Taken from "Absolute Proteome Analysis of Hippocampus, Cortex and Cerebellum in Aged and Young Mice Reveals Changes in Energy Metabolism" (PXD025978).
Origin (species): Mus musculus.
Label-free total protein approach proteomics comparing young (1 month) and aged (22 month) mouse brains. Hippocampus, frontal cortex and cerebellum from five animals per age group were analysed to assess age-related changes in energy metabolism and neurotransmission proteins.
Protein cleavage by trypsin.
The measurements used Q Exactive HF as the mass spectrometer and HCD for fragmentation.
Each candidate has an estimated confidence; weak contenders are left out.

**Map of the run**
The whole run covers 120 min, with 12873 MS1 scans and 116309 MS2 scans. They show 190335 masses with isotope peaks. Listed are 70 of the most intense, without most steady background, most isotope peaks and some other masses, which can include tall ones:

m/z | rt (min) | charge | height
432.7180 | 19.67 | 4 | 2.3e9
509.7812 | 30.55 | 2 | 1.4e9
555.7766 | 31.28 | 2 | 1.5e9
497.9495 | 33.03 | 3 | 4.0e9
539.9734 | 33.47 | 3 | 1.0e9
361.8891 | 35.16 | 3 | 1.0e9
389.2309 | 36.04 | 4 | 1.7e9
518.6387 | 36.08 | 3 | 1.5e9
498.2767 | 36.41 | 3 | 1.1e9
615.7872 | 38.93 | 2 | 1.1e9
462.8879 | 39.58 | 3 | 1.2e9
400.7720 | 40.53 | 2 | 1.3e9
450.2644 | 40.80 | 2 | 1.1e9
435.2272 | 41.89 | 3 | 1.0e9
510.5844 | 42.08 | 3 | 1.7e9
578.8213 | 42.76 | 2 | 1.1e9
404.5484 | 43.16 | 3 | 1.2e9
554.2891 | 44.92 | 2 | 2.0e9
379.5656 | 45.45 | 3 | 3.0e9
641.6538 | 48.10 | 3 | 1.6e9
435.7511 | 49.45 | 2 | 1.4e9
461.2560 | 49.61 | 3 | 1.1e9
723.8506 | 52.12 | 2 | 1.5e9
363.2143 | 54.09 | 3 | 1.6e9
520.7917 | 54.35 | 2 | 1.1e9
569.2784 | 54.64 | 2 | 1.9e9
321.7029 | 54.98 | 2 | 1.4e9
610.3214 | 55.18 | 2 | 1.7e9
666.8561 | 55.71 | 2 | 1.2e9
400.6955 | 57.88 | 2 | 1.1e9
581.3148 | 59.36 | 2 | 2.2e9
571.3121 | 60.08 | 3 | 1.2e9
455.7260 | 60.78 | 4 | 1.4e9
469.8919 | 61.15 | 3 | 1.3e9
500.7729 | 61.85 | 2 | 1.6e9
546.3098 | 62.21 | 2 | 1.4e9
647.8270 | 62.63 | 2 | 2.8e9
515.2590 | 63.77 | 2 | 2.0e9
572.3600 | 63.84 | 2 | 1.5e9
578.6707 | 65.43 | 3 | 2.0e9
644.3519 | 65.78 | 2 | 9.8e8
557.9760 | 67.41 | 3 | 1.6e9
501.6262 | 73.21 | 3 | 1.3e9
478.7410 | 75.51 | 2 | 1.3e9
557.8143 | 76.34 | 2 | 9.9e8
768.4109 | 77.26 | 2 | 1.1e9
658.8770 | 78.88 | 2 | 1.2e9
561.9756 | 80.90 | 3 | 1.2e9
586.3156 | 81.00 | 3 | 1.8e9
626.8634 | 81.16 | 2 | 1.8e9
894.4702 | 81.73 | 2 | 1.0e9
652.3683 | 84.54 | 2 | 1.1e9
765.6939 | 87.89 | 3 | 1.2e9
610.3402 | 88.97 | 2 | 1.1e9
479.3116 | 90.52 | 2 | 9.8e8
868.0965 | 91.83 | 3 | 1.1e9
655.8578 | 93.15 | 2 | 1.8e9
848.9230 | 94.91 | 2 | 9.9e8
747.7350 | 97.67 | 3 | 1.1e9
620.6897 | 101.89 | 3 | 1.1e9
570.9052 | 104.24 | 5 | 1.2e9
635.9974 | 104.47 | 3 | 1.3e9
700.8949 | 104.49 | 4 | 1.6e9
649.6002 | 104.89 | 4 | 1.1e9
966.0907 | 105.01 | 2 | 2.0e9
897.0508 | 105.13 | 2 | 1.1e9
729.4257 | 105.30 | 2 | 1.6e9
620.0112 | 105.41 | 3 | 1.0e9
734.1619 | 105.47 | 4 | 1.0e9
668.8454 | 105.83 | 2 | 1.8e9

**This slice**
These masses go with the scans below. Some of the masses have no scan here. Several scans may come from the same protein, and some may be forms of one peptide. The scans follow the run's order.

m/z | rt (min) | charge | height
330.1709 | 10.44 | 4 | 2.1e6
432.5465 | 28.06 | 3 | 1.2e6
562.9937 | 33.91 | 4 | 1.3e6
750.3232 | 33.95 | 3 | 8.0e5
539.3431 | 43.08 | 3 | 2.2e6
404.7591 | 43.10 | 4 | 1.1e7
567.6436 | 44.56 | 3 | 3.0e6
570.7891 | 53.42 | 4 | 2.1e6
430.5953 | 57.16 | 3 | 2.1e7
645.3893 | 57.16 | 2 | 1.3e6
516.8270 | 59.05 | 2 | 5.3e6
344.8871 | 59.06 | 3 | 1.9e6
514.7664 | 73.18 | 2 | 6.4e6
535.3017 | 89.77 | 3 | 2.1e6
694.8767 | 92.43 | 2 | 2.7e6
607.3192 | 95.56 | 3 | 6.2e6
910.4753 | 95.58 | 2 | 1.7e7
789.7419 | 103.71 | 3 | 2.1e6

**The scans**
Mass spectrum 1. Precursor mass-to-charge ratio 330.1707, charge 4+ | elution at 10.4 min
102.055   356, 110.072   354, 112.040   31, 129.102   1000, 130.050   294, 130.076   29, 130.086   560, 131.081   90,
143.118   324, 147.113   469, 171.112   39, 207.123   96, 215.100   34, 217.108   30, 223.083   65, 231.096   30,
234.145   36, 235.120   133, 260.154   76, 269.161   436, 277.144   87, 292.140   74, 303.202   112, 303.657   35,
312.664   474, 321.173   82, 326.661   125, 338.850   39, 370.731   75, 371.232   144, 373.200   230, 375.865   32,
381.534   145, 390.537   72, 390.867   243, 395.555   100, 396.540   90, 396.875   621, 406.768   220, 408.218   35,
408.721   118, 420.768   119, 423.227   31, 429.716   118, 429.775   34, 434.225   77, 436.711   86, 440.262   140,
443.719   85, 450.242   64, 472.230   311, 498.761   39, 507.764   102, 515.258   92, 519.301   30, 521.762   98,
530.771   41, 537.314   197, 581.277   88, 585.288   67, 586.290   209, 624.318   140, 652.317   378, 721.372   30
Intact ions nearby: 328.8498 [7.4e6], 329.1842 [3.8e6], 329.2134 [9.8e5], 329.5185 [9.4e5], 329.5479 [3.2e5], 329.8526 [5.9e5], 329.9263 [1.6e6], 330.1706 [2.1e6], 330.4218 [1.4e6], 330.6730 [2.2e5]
Rank 1: (ac)-SAARESHPHGVK (65%); or something else (35%)
Protein: Small acidic protein (Smap, Q9R0P4), if the peptide is right
What each peak is: 147.113 y1 +K, 303.202 y3 +GV, 440.262 y4 +H, 537.314 y5 +P, 269.161 y5 2+, 373.200 y10 3+, 396.875 y11 3+ +A, 130.050 b1 +(ac)-S, 129.102 y1-H2O, 130.086 y1-NH3, 102.055 a1, 207.123 int(HP-CO), 235.120 int(HP), 292.140 int(PHG), 110.072 H immonium

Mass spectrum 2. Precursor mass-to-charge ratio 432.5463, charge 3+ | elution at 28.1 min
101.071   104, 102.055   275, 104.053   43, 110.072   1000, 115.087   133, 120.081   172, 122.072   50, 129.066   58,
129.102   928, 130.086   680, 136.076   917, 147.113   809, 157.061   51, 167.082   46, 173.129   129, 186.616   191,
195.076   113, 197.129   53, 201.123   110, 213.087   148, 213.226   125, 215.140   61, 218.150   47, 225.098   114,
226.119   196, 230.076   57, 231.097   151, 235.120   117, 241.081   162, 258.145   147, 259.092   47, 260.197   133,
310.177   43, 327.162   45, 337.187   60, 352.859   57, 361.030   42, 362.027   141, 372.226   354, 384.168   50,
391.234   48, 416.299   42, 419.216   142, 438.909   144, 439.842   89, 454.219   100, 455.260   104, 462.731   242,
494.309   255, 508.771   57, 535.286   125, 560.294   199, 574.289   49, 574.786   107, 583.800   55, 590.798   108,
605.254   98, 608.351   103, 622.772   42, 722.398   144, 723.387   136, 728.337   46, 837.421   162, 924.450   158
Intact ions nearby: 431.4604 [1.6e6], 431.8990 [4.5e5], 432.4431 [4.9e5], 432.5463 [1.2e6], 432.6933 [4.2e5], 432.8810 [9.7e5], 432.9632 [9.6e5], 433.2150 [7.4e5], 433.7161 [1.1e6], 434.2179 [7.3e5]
Rank 1: EEISDNNPHLK (99%)
Protein: GrpE protein homolog 1, mitochondrial (Grpel1, Q99LP6) (or a close relative)
What each peak is: 147.113 y1 +K, 260.197 y2 +L, 494.309 y4 +PH, 608.351 y5 +N, 722.398 y6 +N, 837.421 y7 +D, 419.216 y7 2+, 924.450 y8 +S, 462.731 y8 2+, 583.800 y10 2+ +EI, 259.092 b2 +EE, 129.102 y1-H2O, 130.086 y1-NH3, 454.219 y8-NH3 2+, 574.786 y10-H2O 2+, 241.081 b2-H2O, 102.055 a1, 231.097 a2, 173.129 int(IS-CO), 201.123 int(IS), 230.076 int(DN), 235.120 int(PH), 110.072 H immonium

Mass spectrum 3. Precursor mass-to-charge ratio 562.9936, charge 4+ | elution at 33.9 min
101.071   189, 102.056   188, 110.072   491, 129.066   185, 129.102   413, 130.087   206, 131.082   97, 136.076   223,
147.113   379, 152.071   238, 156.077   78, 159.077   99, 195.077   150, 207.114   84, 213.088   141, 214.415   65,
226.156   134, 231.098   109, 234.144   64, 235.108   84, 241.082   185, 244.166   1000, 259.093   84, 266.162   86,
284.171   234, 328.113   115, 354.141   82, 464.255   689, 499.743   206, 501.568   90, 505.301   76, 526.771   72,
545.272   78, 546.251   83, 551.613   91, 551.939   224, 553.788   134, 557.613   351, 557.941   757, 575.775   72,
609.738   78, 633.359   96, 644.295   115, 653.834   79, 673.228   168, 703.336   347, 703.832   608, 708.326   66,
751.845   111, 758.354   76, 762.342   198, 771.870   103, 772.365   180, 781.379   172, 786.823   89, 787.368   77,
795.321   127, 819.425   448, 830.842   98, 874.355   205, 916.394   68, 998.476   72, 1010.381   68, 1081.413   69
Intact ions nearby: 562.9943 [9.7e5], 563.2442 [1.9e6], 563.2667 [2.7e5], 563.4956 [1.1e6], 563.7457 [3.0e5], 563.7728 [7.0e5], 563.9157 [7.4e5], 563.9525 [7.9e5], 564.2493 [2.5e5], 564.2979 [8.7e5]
Rank 1: EESAEELHAAEHPDDTEDPK (90%)
Protein: Small acidic protein (Smap, Q9R0P4)
What each peak is: 147.113 y1 +K, 244.166 y2 +P, 916.394 y8, 259.093 b2 +EE, 830.842 b15 2+, 129.102 y1-H2O, 130.087 y1-NH3, 226.156 y2-H2O, 241.082 b2-H2O, 328.113 b3-H2O, 102.056 a1, 231.098 a2, 673.228 int(PDDTED), 110.072 H immonium

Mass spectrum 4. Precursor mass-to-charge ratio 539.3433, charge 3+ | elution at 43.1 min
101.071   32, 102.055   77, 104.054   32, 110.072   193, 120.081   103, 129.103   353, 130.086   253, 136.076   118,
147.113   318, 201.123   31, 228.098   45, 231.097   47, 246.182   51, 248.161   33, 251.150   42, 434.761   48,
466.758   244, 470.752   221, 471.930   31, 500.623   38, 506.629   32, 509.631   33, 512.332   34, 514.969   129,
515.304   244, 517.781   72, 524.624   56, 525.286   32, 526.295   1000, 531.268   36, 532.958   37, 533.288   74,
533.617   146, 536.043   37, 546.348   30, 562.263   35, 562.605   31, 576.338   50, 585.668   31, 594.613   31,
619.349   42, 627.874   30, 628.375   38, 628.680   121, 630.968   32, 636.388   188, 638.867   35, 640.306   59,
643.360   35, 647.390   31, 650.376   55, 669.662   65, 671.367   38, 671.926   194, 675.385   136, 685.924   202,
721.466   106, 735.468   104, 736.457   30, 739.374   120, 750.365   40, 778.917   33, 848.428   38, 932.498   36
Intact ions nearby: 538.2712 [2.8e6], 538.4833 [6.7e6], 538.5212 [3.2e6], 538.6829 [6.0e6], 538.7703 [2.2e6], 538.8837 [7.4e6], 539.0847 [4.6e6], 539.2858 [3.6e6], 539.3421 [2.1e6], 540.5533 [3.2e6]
Rank 1: LHGRTLRPALVGVVK (90%)
Protein: GrpE protein homolog 1, mitochondrial (Grpel1, Q99LP6)
What each peak is: 147.113 y1 +K, 246.182 y2 +V, 251.150 b2 +LH, 636.388 b12 2+, 685.924 b13 2+ +V, 129.103 y1-H2O, 130.086 y1-NH3, 627.874 b12-NH3 2+, 110.072 H immonium, 628.375 b12-NH3 2+ isotope

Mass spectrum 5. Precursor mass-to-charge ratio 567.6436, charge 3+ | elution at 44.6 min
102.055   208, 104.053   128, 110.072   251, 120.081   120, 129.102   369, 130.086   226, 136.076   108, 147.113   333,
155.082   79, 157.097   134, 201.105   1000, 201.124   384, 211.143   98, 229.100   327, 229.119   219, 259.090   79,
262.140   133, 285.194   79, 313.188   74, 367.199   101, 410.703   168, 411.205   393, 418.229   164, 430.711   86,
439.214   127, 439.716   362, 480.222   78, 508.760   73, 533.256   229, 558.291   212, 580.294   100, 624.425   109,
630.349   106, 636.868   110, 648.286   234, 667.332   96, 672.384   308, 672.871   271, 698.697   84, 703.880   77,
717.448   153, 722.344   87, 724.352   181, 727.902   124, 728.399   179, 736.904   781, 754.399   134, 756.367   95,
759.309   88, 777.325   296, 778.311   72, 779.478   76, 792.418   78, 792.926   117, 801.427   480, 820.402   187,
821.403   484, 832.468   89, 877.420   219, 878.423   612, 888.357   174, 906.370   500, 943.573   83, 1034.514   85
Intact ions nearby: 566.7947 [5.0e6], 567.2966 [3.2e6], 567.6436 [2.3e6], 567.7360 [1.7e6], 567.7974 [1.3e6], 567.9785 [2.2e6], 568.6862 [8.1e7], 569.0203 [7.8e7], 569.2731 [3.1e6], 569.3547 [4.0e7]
Rank 1: VEEAGRQVDAMVLRK (99%)
Protein: PNMA family member 8B (Pnma8b, G3X9N3)
What each peak is: 147.113 y1 +K, 717.448 y6, 832.468 y7 +D, 636.868 y11 2+, 672.384 y12 2+ +A, 736.904 y13 2+ +E, 801.427 y14 2+ +E, 229.119 b2 +VE, 129.102 y1-H2O, 130.086 y1-NH3, 727.902 y13-H2O 2+, 728.399 y13-NH3 2+, 792.418 y14-H2O 2+, 201.124 a2, 102.055 E immonium, 104.053 M immonium, 792.926 y14-H2O 2+ isotope

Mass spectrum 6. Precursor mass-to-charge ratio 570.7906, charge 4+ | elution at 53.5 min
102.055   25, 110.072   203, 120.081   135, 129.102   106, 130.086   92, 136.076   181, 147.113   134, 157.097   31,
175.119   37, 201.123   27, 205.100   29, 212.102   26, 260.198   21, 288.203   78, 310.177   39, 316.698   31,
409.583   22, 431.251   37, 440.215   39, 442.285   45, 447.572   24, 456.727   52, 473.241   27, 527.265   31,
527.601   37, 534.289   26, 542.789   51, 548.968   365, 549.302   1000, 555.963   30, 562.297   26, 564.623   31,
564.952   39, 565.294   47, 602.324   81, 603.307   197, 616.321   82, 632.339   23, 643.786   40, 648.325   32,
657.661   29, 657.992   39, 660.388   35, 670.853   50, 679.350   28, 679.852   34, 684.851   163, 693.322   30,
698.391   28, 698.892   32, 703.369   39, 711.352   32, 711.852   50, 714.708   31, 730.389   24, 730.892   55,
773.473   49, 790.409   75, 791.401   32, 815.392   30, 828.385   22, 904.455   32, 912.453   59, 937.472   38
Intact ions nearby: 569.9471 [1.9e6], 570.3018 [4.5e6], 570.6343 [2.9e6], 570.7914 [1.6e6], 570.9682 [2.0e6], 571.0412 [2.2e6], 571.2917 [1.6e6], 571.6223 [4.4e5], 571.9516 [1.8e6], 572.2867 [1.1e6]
Rank 1: RNPRPATYQFHPNLDYYK (99%)
Protein: TBC1 domain family member 5 (Tbc1d5, Q80XQ2)
What each peak is: 147.113 y1 +K, 310.177 y2 +Y, 473.241 y3 +Y, 815.392 y6 +NLD, 912.453 y7 +P, 456.727 y7 2+, 542.789 b9 2+, 616.321 b10 2+ +F, 684.851 b11 2+ +H, 790.409 b13 2+ +PN, 527.265 b13 3+, 904.455 b15 2+ +LD, 603.307 b15 3+, 657.661 b16 3+ +Y, 129.102 y1-H2O, 130.086 y1-NH3, 440.215 int(PNLD), 110.072 H immonium, 120.081 F immonium, 136.076 Y immonium, 527.601 b13 3+ isotope, 657.992 b16 3+ isotope
Probable second peptide in the scan: LYRQVLFSADDRVK [z=3] - 632.339 y5, 660.388 b5, 773.473 b6, 937.472 y8

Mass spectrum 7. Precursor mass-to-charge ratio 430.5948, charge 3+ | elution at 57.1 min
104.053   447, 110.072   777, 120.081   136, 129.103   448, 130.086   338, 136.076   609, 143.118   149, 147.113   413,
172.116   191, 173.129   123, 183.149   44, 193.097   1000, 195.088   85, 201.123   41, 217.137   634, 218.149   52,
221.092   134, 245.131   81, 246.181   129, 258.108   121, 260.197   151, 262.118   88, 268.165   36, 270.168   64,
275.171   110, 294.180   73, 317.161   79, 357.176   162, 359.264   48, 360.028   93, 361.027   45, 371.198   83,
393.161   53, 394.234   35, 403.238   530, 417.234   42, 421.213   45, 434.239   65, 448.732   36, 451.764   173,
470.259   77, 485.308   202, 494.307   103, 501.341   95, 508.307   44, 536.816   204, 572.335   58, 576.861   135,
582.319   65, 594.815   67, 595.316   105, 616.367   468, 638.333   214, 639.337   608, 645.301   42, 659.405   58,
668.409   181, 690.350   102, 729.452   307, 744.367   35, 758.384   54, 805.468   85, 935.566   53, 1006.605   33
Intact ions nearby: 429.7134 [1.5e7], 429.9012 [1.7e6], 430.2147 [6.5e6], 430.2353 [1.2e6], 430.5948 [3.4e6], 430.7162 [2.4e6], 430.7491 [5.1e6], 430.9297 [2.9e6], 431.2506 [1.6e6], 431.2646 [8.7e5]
Rank 1: HGLLRLDPIGAK (99%)
Protein: GrpE protein homolog 1, mitochondrial (Grpel1, Q99LP6)
What each peak is: 147.113 y1 +K, 218.149 y2 +A, 275.171 y3 +G, 485.308 y5 +PI, 576.861 y11 2+, 195.088 b2 +HG, 805.468 b7, 403.238 b7 2+, 451.764 b8 2+ +P, 508.307 b9 2+ +I, 536.816 b10 2+ +G, 572.335 b11 2+ +A, 129.103 y1-H2O, 130.086 y1-NH3, 201.123 y2-NH3, 582.319 y6-H2O, 394.234 b7-H2O 2+, 268.165 int(PIG), 110.072 H immonium

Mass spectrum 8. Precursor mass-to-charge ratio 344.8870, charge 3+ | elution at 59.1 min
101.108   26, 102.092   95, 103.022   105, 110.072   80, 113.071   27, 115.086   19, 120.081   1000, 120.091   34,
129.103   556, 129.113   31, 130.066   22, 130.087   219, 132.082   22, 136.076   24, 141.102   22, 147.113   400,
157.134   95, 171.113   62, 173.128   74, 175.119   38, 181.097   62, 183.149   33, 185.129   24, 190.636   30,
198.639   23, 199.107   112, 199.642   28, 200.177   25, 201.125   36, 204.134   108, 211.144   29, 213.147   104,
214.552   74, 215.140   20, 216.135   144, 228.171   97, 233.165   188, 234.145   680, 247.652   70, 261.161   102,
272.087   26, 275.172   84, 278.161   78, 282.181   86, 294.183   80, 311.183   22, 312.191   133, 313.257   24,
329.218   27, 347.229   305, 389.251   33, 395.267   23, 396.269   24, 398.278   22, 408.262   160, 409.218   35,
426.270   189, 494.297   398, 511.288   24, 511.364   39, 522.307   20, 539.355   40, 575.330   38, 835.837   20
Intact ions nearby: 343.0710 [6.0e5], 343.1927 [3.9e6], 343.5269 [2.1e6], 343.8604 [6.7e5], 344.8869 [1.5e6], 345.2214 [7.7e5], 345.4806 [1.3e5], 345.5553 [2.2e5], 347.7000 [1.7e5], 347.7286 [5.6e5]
Rank 1: KVPTIFLSK (99%)
Protein: Phosphofurin acidic cluster sorting protein 1 (Pacs1, Q8K212)
What each peak is: 147.113 y1 +K, 234.145 y2 +S, 347.229 y3 +L, 494.297 y4 +F, 247.652 y4 2+, 228.171 b2 +KV, 426.270 b4 +PT, 539.355 b5 +I, 129.103 y1-H2O, 130.087 y1-NH3, 216.135 y2-H2O, 329.218 y3-H2O, 211.144 b2-NH3, 408.262 b4-H2O, 101.108 a1, 200.177 a2, 398.278 a4, 511.364 a5, 171.113 int(PT-CO), 173.128 int(LS-CO), 181.097 int(PT-H2O), 199.107 int(PT), 201.125 int(LS), 215.140 int(TI), 233.165 int(IF-CO), 261.161 int(IF), 294.183 int(PTI-H2O), 312.191 int(PTI), 120.081 F immonium

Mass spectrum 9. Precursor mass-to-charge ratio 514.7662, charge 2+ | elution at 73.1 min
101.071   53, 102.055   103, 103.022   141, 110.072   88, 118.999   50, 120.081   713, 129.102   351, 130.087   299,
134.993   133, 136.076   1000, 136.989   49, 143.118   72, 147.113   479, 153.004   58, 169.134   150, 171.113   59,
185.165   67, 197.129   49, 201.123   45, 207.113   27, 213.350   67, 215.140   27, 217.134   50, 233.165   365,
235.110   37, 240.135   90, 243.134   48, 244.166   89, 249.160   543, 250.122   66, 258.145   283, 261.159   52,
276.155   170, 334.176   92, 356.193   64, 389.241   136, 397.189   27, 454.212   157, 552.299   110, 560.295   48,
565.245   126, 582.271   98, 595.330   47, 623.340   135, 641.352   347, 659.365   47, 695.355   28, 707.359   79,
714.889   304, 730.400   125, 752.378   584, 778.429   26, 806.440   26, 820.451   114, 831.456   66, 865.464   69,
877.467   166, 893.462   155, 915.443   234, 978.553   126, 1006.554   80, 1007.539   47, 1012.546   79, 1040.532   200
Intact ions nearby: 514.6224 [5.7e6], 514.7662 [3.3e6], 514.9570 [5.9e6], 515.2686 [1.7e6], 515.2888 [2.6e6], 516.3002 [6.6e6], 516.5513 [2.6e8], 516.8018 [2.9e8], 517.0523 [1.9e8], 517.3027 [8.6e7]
Rank 1: LYGIQGFCK (99%)
Protein: GrpE protein homolog 1, mitochondrial (Grpel1, Q99LP6)
What each peak is: 147.113 y1 +K, 250.122 y2 +C, 397.189 y3 +F, 454.212 y4 +G, 582.271 y5 +Q, 695.355 y6 +I, 752.378 y7 +G, 915.443 y8 +Y, 334.176 b3 +LYG, 129.102 y1-H2O, 130.087 y1-NH3, 565.245 y5-NH3, 249.160 a2, 143.118 int(GI-CO), 171.113 int(GI), 356.193 int(GIQG), 101.071 Q immonium, 120.081 F immonium, 136.076 Y immonium

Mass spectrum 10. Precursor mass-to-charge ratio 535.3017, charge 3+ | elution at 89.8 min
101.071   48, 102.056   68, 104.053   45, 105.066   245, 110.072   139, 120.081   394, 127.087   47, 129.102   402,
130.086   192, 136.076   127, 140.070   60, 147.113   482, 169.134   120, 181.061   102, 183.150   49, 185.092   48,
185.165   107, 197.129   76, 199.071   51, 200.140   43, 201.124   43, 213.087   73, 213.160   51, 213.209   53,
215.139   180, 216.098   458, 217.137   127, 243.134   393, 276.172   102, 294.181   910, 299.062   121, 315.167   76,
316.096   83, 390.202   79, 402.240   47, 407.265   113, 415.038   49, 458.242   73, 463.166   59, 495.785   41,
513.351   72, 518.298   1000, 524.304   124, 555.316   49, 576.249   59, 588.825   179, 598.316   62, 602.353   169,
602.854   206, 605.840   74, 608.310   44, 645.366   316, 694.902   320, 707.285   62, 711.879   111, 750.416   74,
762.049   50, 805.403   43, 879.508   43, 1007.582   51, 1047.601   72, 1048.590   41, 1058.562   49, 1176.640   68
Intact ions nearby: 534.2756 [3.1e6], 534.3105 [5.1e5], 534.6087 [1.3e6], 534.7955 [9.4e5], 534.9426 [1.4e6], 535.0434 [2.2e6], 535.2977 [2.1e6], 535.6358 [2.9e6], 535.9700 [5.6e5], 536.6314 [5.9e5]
Rank 1: SQVIEGISRLICSAK (90%)
Protein: Phosphofurin acidic cluster sorting protein 1 (Pacs1, Q8K212)
What each peak is: 147.113 y1 +K, 1047.601 y10, 524.304 y10 2+, 1176.640 y11 +E, 588.825 y11 2+, 645.366 y12 2+ +I, 694.902 y13 2+ +V, 216.098 b2 +SQ, 315.167 b3 +V, 129.102 y1-H2O, 130.086 y1-NH3, 200.140 y2-H2O, 201.124 y2-NH3, 750.416 y14-NH3 2+, 199.071 b2-NH3, 101.071 Q immonium, 102.056 E immonium

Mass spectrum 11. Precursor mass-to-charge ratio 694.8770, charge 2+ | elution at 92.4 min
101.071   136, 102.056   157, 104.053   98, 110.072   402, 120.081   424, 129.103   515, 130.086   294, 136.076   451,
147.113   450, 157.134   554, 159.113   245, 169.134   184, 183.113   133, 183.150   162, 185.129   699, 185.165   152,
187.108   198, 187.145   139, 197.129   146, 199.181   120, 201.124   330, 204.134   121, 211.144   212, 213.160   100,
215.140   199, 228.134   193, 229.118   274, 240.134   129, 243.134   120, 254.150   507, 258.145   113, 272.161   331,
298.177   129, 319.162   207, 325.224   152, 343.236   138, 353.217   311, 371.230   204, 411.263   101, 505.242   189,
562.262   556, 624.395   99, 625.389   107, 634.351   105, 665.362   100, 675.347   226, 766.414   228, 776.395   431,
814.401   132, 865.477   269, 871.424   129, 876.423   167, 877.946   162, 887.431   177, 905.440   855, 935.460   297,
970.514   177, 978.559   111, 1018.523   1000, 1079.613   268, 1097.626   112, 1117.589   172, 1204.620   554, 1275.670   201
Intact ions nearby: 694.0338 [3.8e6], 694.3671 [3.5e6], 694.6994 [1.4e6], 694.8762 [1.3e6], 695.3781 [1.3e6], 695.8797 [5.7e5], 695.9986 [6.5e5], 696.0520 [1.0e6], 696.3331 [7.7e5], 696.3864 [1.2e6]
Rank 1: IASVIETLGWGDK (99%)
Protein: PNMA family member 8B (Pnma8b, G3X9N3)
What each peak is: 147.113 y1 +K, 319.162 y3 +GD, 505.242 y4 +W, 562.262 y5 +G, 675.347 y6 +L, 776.395 y7 +T, 905.440 y8 +E, 1018.523 y9 +I, 1117.589 y10 +V, 1204.620 y11 +S, 1275.670 y12 +A, 185.129 b2 +IA, 272.161 b3 +S, 371.230 b4 +V, 129.103 y1-H2O, 130.086 y1-NH3, 887.431 y8-H2O, 254.150 b3-H2O, 353.217 b4-H2O, 157.134 a2, 343.236 a4, 159.113 int(SV-CO), 185.165 int(VI-CO), 187.108 int(SV), 187.145 int(TL-CO), 197.129 int(TL-H2O), 213.160 int(VI), 215.140 int(TL), 240.134 int(ASV-H2O), 243.134 int(IE), 258.145 int(ASV), 102.056 E immonium

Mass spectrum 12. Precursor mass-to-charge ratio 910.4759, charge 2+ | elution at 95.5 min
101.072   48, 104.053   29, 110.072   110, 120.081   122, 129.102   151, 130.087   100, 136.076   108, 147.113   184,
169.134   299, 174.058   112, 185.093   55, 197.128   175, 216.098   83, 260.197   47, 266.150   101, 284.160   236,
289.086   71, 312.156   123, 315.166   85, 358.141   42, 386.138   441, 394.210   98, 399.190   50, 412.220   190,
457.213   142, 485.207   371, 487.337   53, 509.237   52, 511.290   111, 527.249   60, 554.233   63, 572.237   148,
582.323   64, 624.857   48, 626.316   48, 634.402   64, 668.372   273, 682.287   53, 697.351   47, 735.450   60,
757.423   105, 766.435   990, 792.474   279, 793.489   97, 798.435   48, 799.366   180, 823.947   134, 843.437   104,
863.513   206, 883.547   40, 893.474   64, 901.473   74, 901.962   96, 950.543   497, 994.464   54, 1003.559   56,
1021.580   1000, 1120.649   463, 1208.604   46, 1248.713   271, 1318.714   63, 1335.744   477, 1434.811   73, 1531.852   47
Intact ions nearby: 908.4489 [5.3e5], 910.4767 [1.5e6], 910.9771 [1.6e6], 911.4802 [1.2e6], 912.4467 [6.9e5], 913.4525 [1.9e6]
Rank 1: (ac)-MDPVSQVASAGTFRALK (99%)
Protein: Isoform 2 of Synaptoporin (Synpr, Q8BGN8-2)
What each peak is: 147.113 y1 +K, 260.197 y2 +L, 487.337 y4 +RA, 634.402 y5 +F, 735.450 y6 +T, 792.474 y7 +G, 863.513 y8 +A, 950.543 y9 +S, 1021.580 y10 +A, 511.290 y10 2+, 1120.649 y11 +V, 1248.713 y12 +Q, 624.857 y12 2+, 1335.744 y13 +S, 668.372 y13 2+, 1434.811 y14 +V, 1531.852 y15 +P, 766.435 y15 2+, 823.947 y16 2+ +D, 174.058 b1 +(ac)-M, 289.086 b2 +D, 386.138 b3 +P, 485.207 b4 +V, 572.237 b5 +S, 799.366 b7 +QV, 129.102 y1-H2O, 130.087 y1-NH3, 1003.559 y10-H2O, 1318.714 y13-NH3, 757.423 y15-H2O 2+, 554.233 b5-H2O, 682.287 b6-H2O, 358.141 a3, 457.213 a4, 901.473 precursor-H2O 2+, 901.962 precursor-NH3 2+, 169.134 int(PV-CO), 197.128 int(PV), 216.098 int(SQ), 266.150 int(PVS-H2O), 284.160 int(PVS), 312.156 int(DPV), 315.166 int(VSQ), 399.190 int(DPVS), 412.220 int(PVSQ), 582.323 int(PVSQVA), 101.072 Q immonium, 104.053 M immonium, 120.081 F immonium

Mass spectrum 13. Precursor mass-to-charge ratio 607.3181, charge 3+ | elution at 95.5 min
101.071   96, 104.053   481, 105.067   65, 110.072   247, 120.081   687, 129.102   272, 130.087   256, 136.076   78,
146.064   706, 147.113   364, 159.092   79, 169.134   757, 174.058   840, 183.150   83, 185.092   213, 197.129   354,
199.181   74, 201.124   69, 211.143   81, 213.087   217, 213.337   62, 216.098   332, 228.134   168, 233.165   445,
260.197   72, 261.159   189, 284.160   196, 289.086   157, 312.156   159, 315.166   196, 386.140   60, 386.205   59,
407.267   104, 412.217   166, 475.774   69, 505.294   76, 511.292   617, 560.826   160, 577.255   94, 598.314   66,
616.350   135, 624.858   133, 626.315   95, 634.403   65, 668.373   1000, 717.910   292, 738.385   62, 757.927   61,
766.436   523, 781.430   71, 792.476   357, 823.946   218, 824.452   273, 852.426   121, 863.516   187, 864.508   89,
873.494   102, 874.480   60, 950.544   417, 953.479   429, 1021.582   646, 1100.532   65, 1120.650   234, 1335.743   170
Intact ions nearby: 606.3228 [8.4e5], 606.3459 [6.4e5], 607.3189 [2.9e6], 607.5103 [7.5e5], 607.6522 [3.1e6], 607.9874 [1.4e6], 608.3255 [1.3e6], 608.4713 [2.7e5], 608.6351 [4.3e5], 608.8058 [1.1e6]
The same neutral mass as scan 12, in a different charge state and at about the same time. Recurring here: that scan's y10, y10 2+, y11, y12 2+, y13, y13 2+, y15 2+ and y16 2+.
Rank 1: (ac)-MDPVSQVASAGTFRALK (99%)
Protein: Isoform 2 of Synaptoporin (Synpr, Q8BGN8-2)
What each peak is: 147.113 y1 +K, 260.197 y2 +L, 634.403 y5 +FRA, 792.476 y7 +GT, 863.516 y8 +A, 950.544 y9 +S, 475.774 y9 2+, 1021.582 y10 +A, 511.292 y10 2+, 1120.650 y11 +V, 560.826 y11 2+, 624.858 y12 2+ +Q, 1335.743 y13 +S, 668.373 y13 2+, 717.910 y14 2+ +V, 766.436 y15 2+ +P, 823.946 y16 2+ +D, 174.058 b1 +(ac)-M, 289.086 b2 +D, 386.140 b3 +P, 129.102 y1-H2O, 130.087 y1-NH3, 616.350 y12-NH3 2+, 757.927 y15-NH3 2+, 146.064 a1, 169.134 int(PV-CO), 185.092 int(DP-CO), 197.129 int(PV), 213.087 int(DP), 216.098 int(SQ), 228.134 int(QV), 284.160 int(PVS), 312.156 int(DPV), 315.166 int(VSQ), 386.205 int(SQVA), 412.217 int(PVSQ), 101.071 Q immonium, 104.053 M immonium, 120.081 F immonium, 824.452 y16 2+ isotope

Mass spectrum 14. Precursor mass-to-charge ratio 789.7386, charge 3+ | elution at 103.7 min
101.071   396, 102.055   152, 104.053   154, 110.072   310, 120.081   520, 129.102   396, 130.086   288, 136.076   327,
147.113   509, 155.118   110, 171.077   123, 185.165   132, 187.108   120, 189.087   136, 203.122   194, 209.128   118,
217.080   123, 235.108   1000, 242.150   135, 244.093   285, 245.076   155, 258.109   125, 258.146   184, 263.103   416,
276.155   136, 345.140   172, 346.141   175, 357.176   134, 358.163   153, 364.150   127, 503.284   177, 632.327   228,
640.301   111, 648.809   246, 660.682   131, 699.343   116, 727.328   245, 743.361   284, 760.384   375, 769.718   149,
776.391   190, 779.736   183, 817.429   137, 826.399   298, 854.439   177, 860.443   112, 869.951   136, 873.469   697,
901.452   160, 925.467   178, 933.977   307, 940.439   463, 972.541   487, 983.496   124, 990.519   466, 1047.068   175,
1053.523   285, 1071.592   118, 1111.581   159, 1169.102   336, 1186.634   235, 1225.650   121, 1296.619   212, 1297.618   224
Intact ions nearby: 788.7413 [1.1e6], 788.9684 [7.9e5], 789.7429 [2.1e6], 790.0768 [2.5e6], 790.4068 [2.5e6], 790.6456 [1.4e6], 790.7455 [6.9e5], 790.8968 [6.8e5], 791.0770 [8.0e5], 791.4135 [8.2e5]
Rank 1: VMDMHLVNIQDVVLQENLEK (99%)
Protein: TBC1 domain family member 5 (Tbc1d5, Q80XQ2)
What each peak is: 147.113 y1 +K, 276.155 y2 +E, 503.284 y4 +NL, 632.327 y5 +E, 760.384 y6 +Q, 873.469 y7 +L, 972.541 y8 +V, 1186.634 y10 +DV, 346.141 b3 +VMD, 727.328 b6 +MHL, 826.399 b7 +V, 940.439 b8 +N, 1053.523 b9 +I, 1296.619 b11 +QD, 648.809 b11 2+, 129.102 y1-H2O, 130.086 y1-NH3, 258.146 y2-H2O, 743.361 y6-NH3, 640.301 b11-NH3 2+, 203.122 a2, 242.150 int(IQ), 244.093 int(QD), 258.109 int(QE), 357.176 int(IQD), 101.071 Q immonium, 102.055 E immonium, 104.053 M immonium, 110.072 H immonium, 1297.618 b11 isotope

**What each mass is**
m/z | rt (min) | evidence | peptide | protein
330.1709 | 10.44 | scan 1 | (ac)-SAARESHPHGVK (uncertain) | Smap, if the peptide is right
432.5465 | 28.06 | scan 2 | EEISDNNPHLK | Grpel1 (or a close relative)
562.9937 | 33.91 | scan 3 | EESAEELHAAEHPDDTEDPK | Smap
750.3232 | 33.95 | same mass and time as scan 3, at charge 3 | EESAEELHAAEHPDDTEDPK | Smap
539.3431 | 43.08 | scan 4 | LHGRTLRPALVGVVK | Grpel1
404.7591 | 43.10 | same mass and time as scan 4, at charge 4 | LHGRTLRPALVGVVK | Grpel1
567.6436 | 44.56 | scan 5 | VEEAGRQVDAMVLRK | Pnma8b
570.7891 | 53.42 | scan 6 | RNPRPATYQFHPNLDYYK | Tbc1d5
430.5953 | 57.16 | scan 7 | HGLLRLDPIGAK | Grpel1
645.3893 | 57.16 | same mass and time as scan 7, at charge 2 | HGLLRLDPIGAK | Grpel1
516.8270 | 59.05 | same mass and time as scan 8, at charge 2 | KVPTIFLSK | Pacs1
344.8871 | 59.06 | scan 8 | KVPTIFLSK | Pacs1
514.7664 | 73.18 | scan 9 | LYGIQGFCK | Grpel1
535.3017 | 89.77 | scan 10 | SQVIEGISRLICSAK | Pacs1
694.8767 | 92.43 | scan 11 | IASVIETLGWGDK | Pnma8b
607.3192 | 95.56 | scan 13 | (ac)-MDPVSQVASAGTFRALK | Synpr
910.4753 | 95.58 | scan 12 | (ac)-MDPVSQVASAGTFRALK | Synpr
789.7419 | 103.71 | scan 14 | VMDMHLVNIQDVVLQENLEK | Tbc1d5

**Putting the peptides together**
- Scans 2, 4, 7 and 9: 4 peptides of GrpE protein homolog 1, mitochondrial (Grpel1, Q99LP6). These scans cover residues 101-109, 128-138, 158-169 and 201-215 of its 217 residues. 1 of the peptides could also come from a close relative.
- Scans 5 and 11: 2 peptides of PNMA family member 8B (Pnma8b, G3X9N3). These scans cover residues 372-384 and 409-423 of its 661 residues.
- Scans 6 and 14: 2 peptides of TBC1 domain family member 5 (Tbc1d5, Q80XQ2). These scans cover residues 416-433 and 636-655 of its 815 residues.
- Scans 8 and 10: 2 peptides of Phosphofurin acidic cluster sorting protein 1 (Pacs1, Q8K212). These scans cover residues 883-891 and 902-916 of its 961 residues.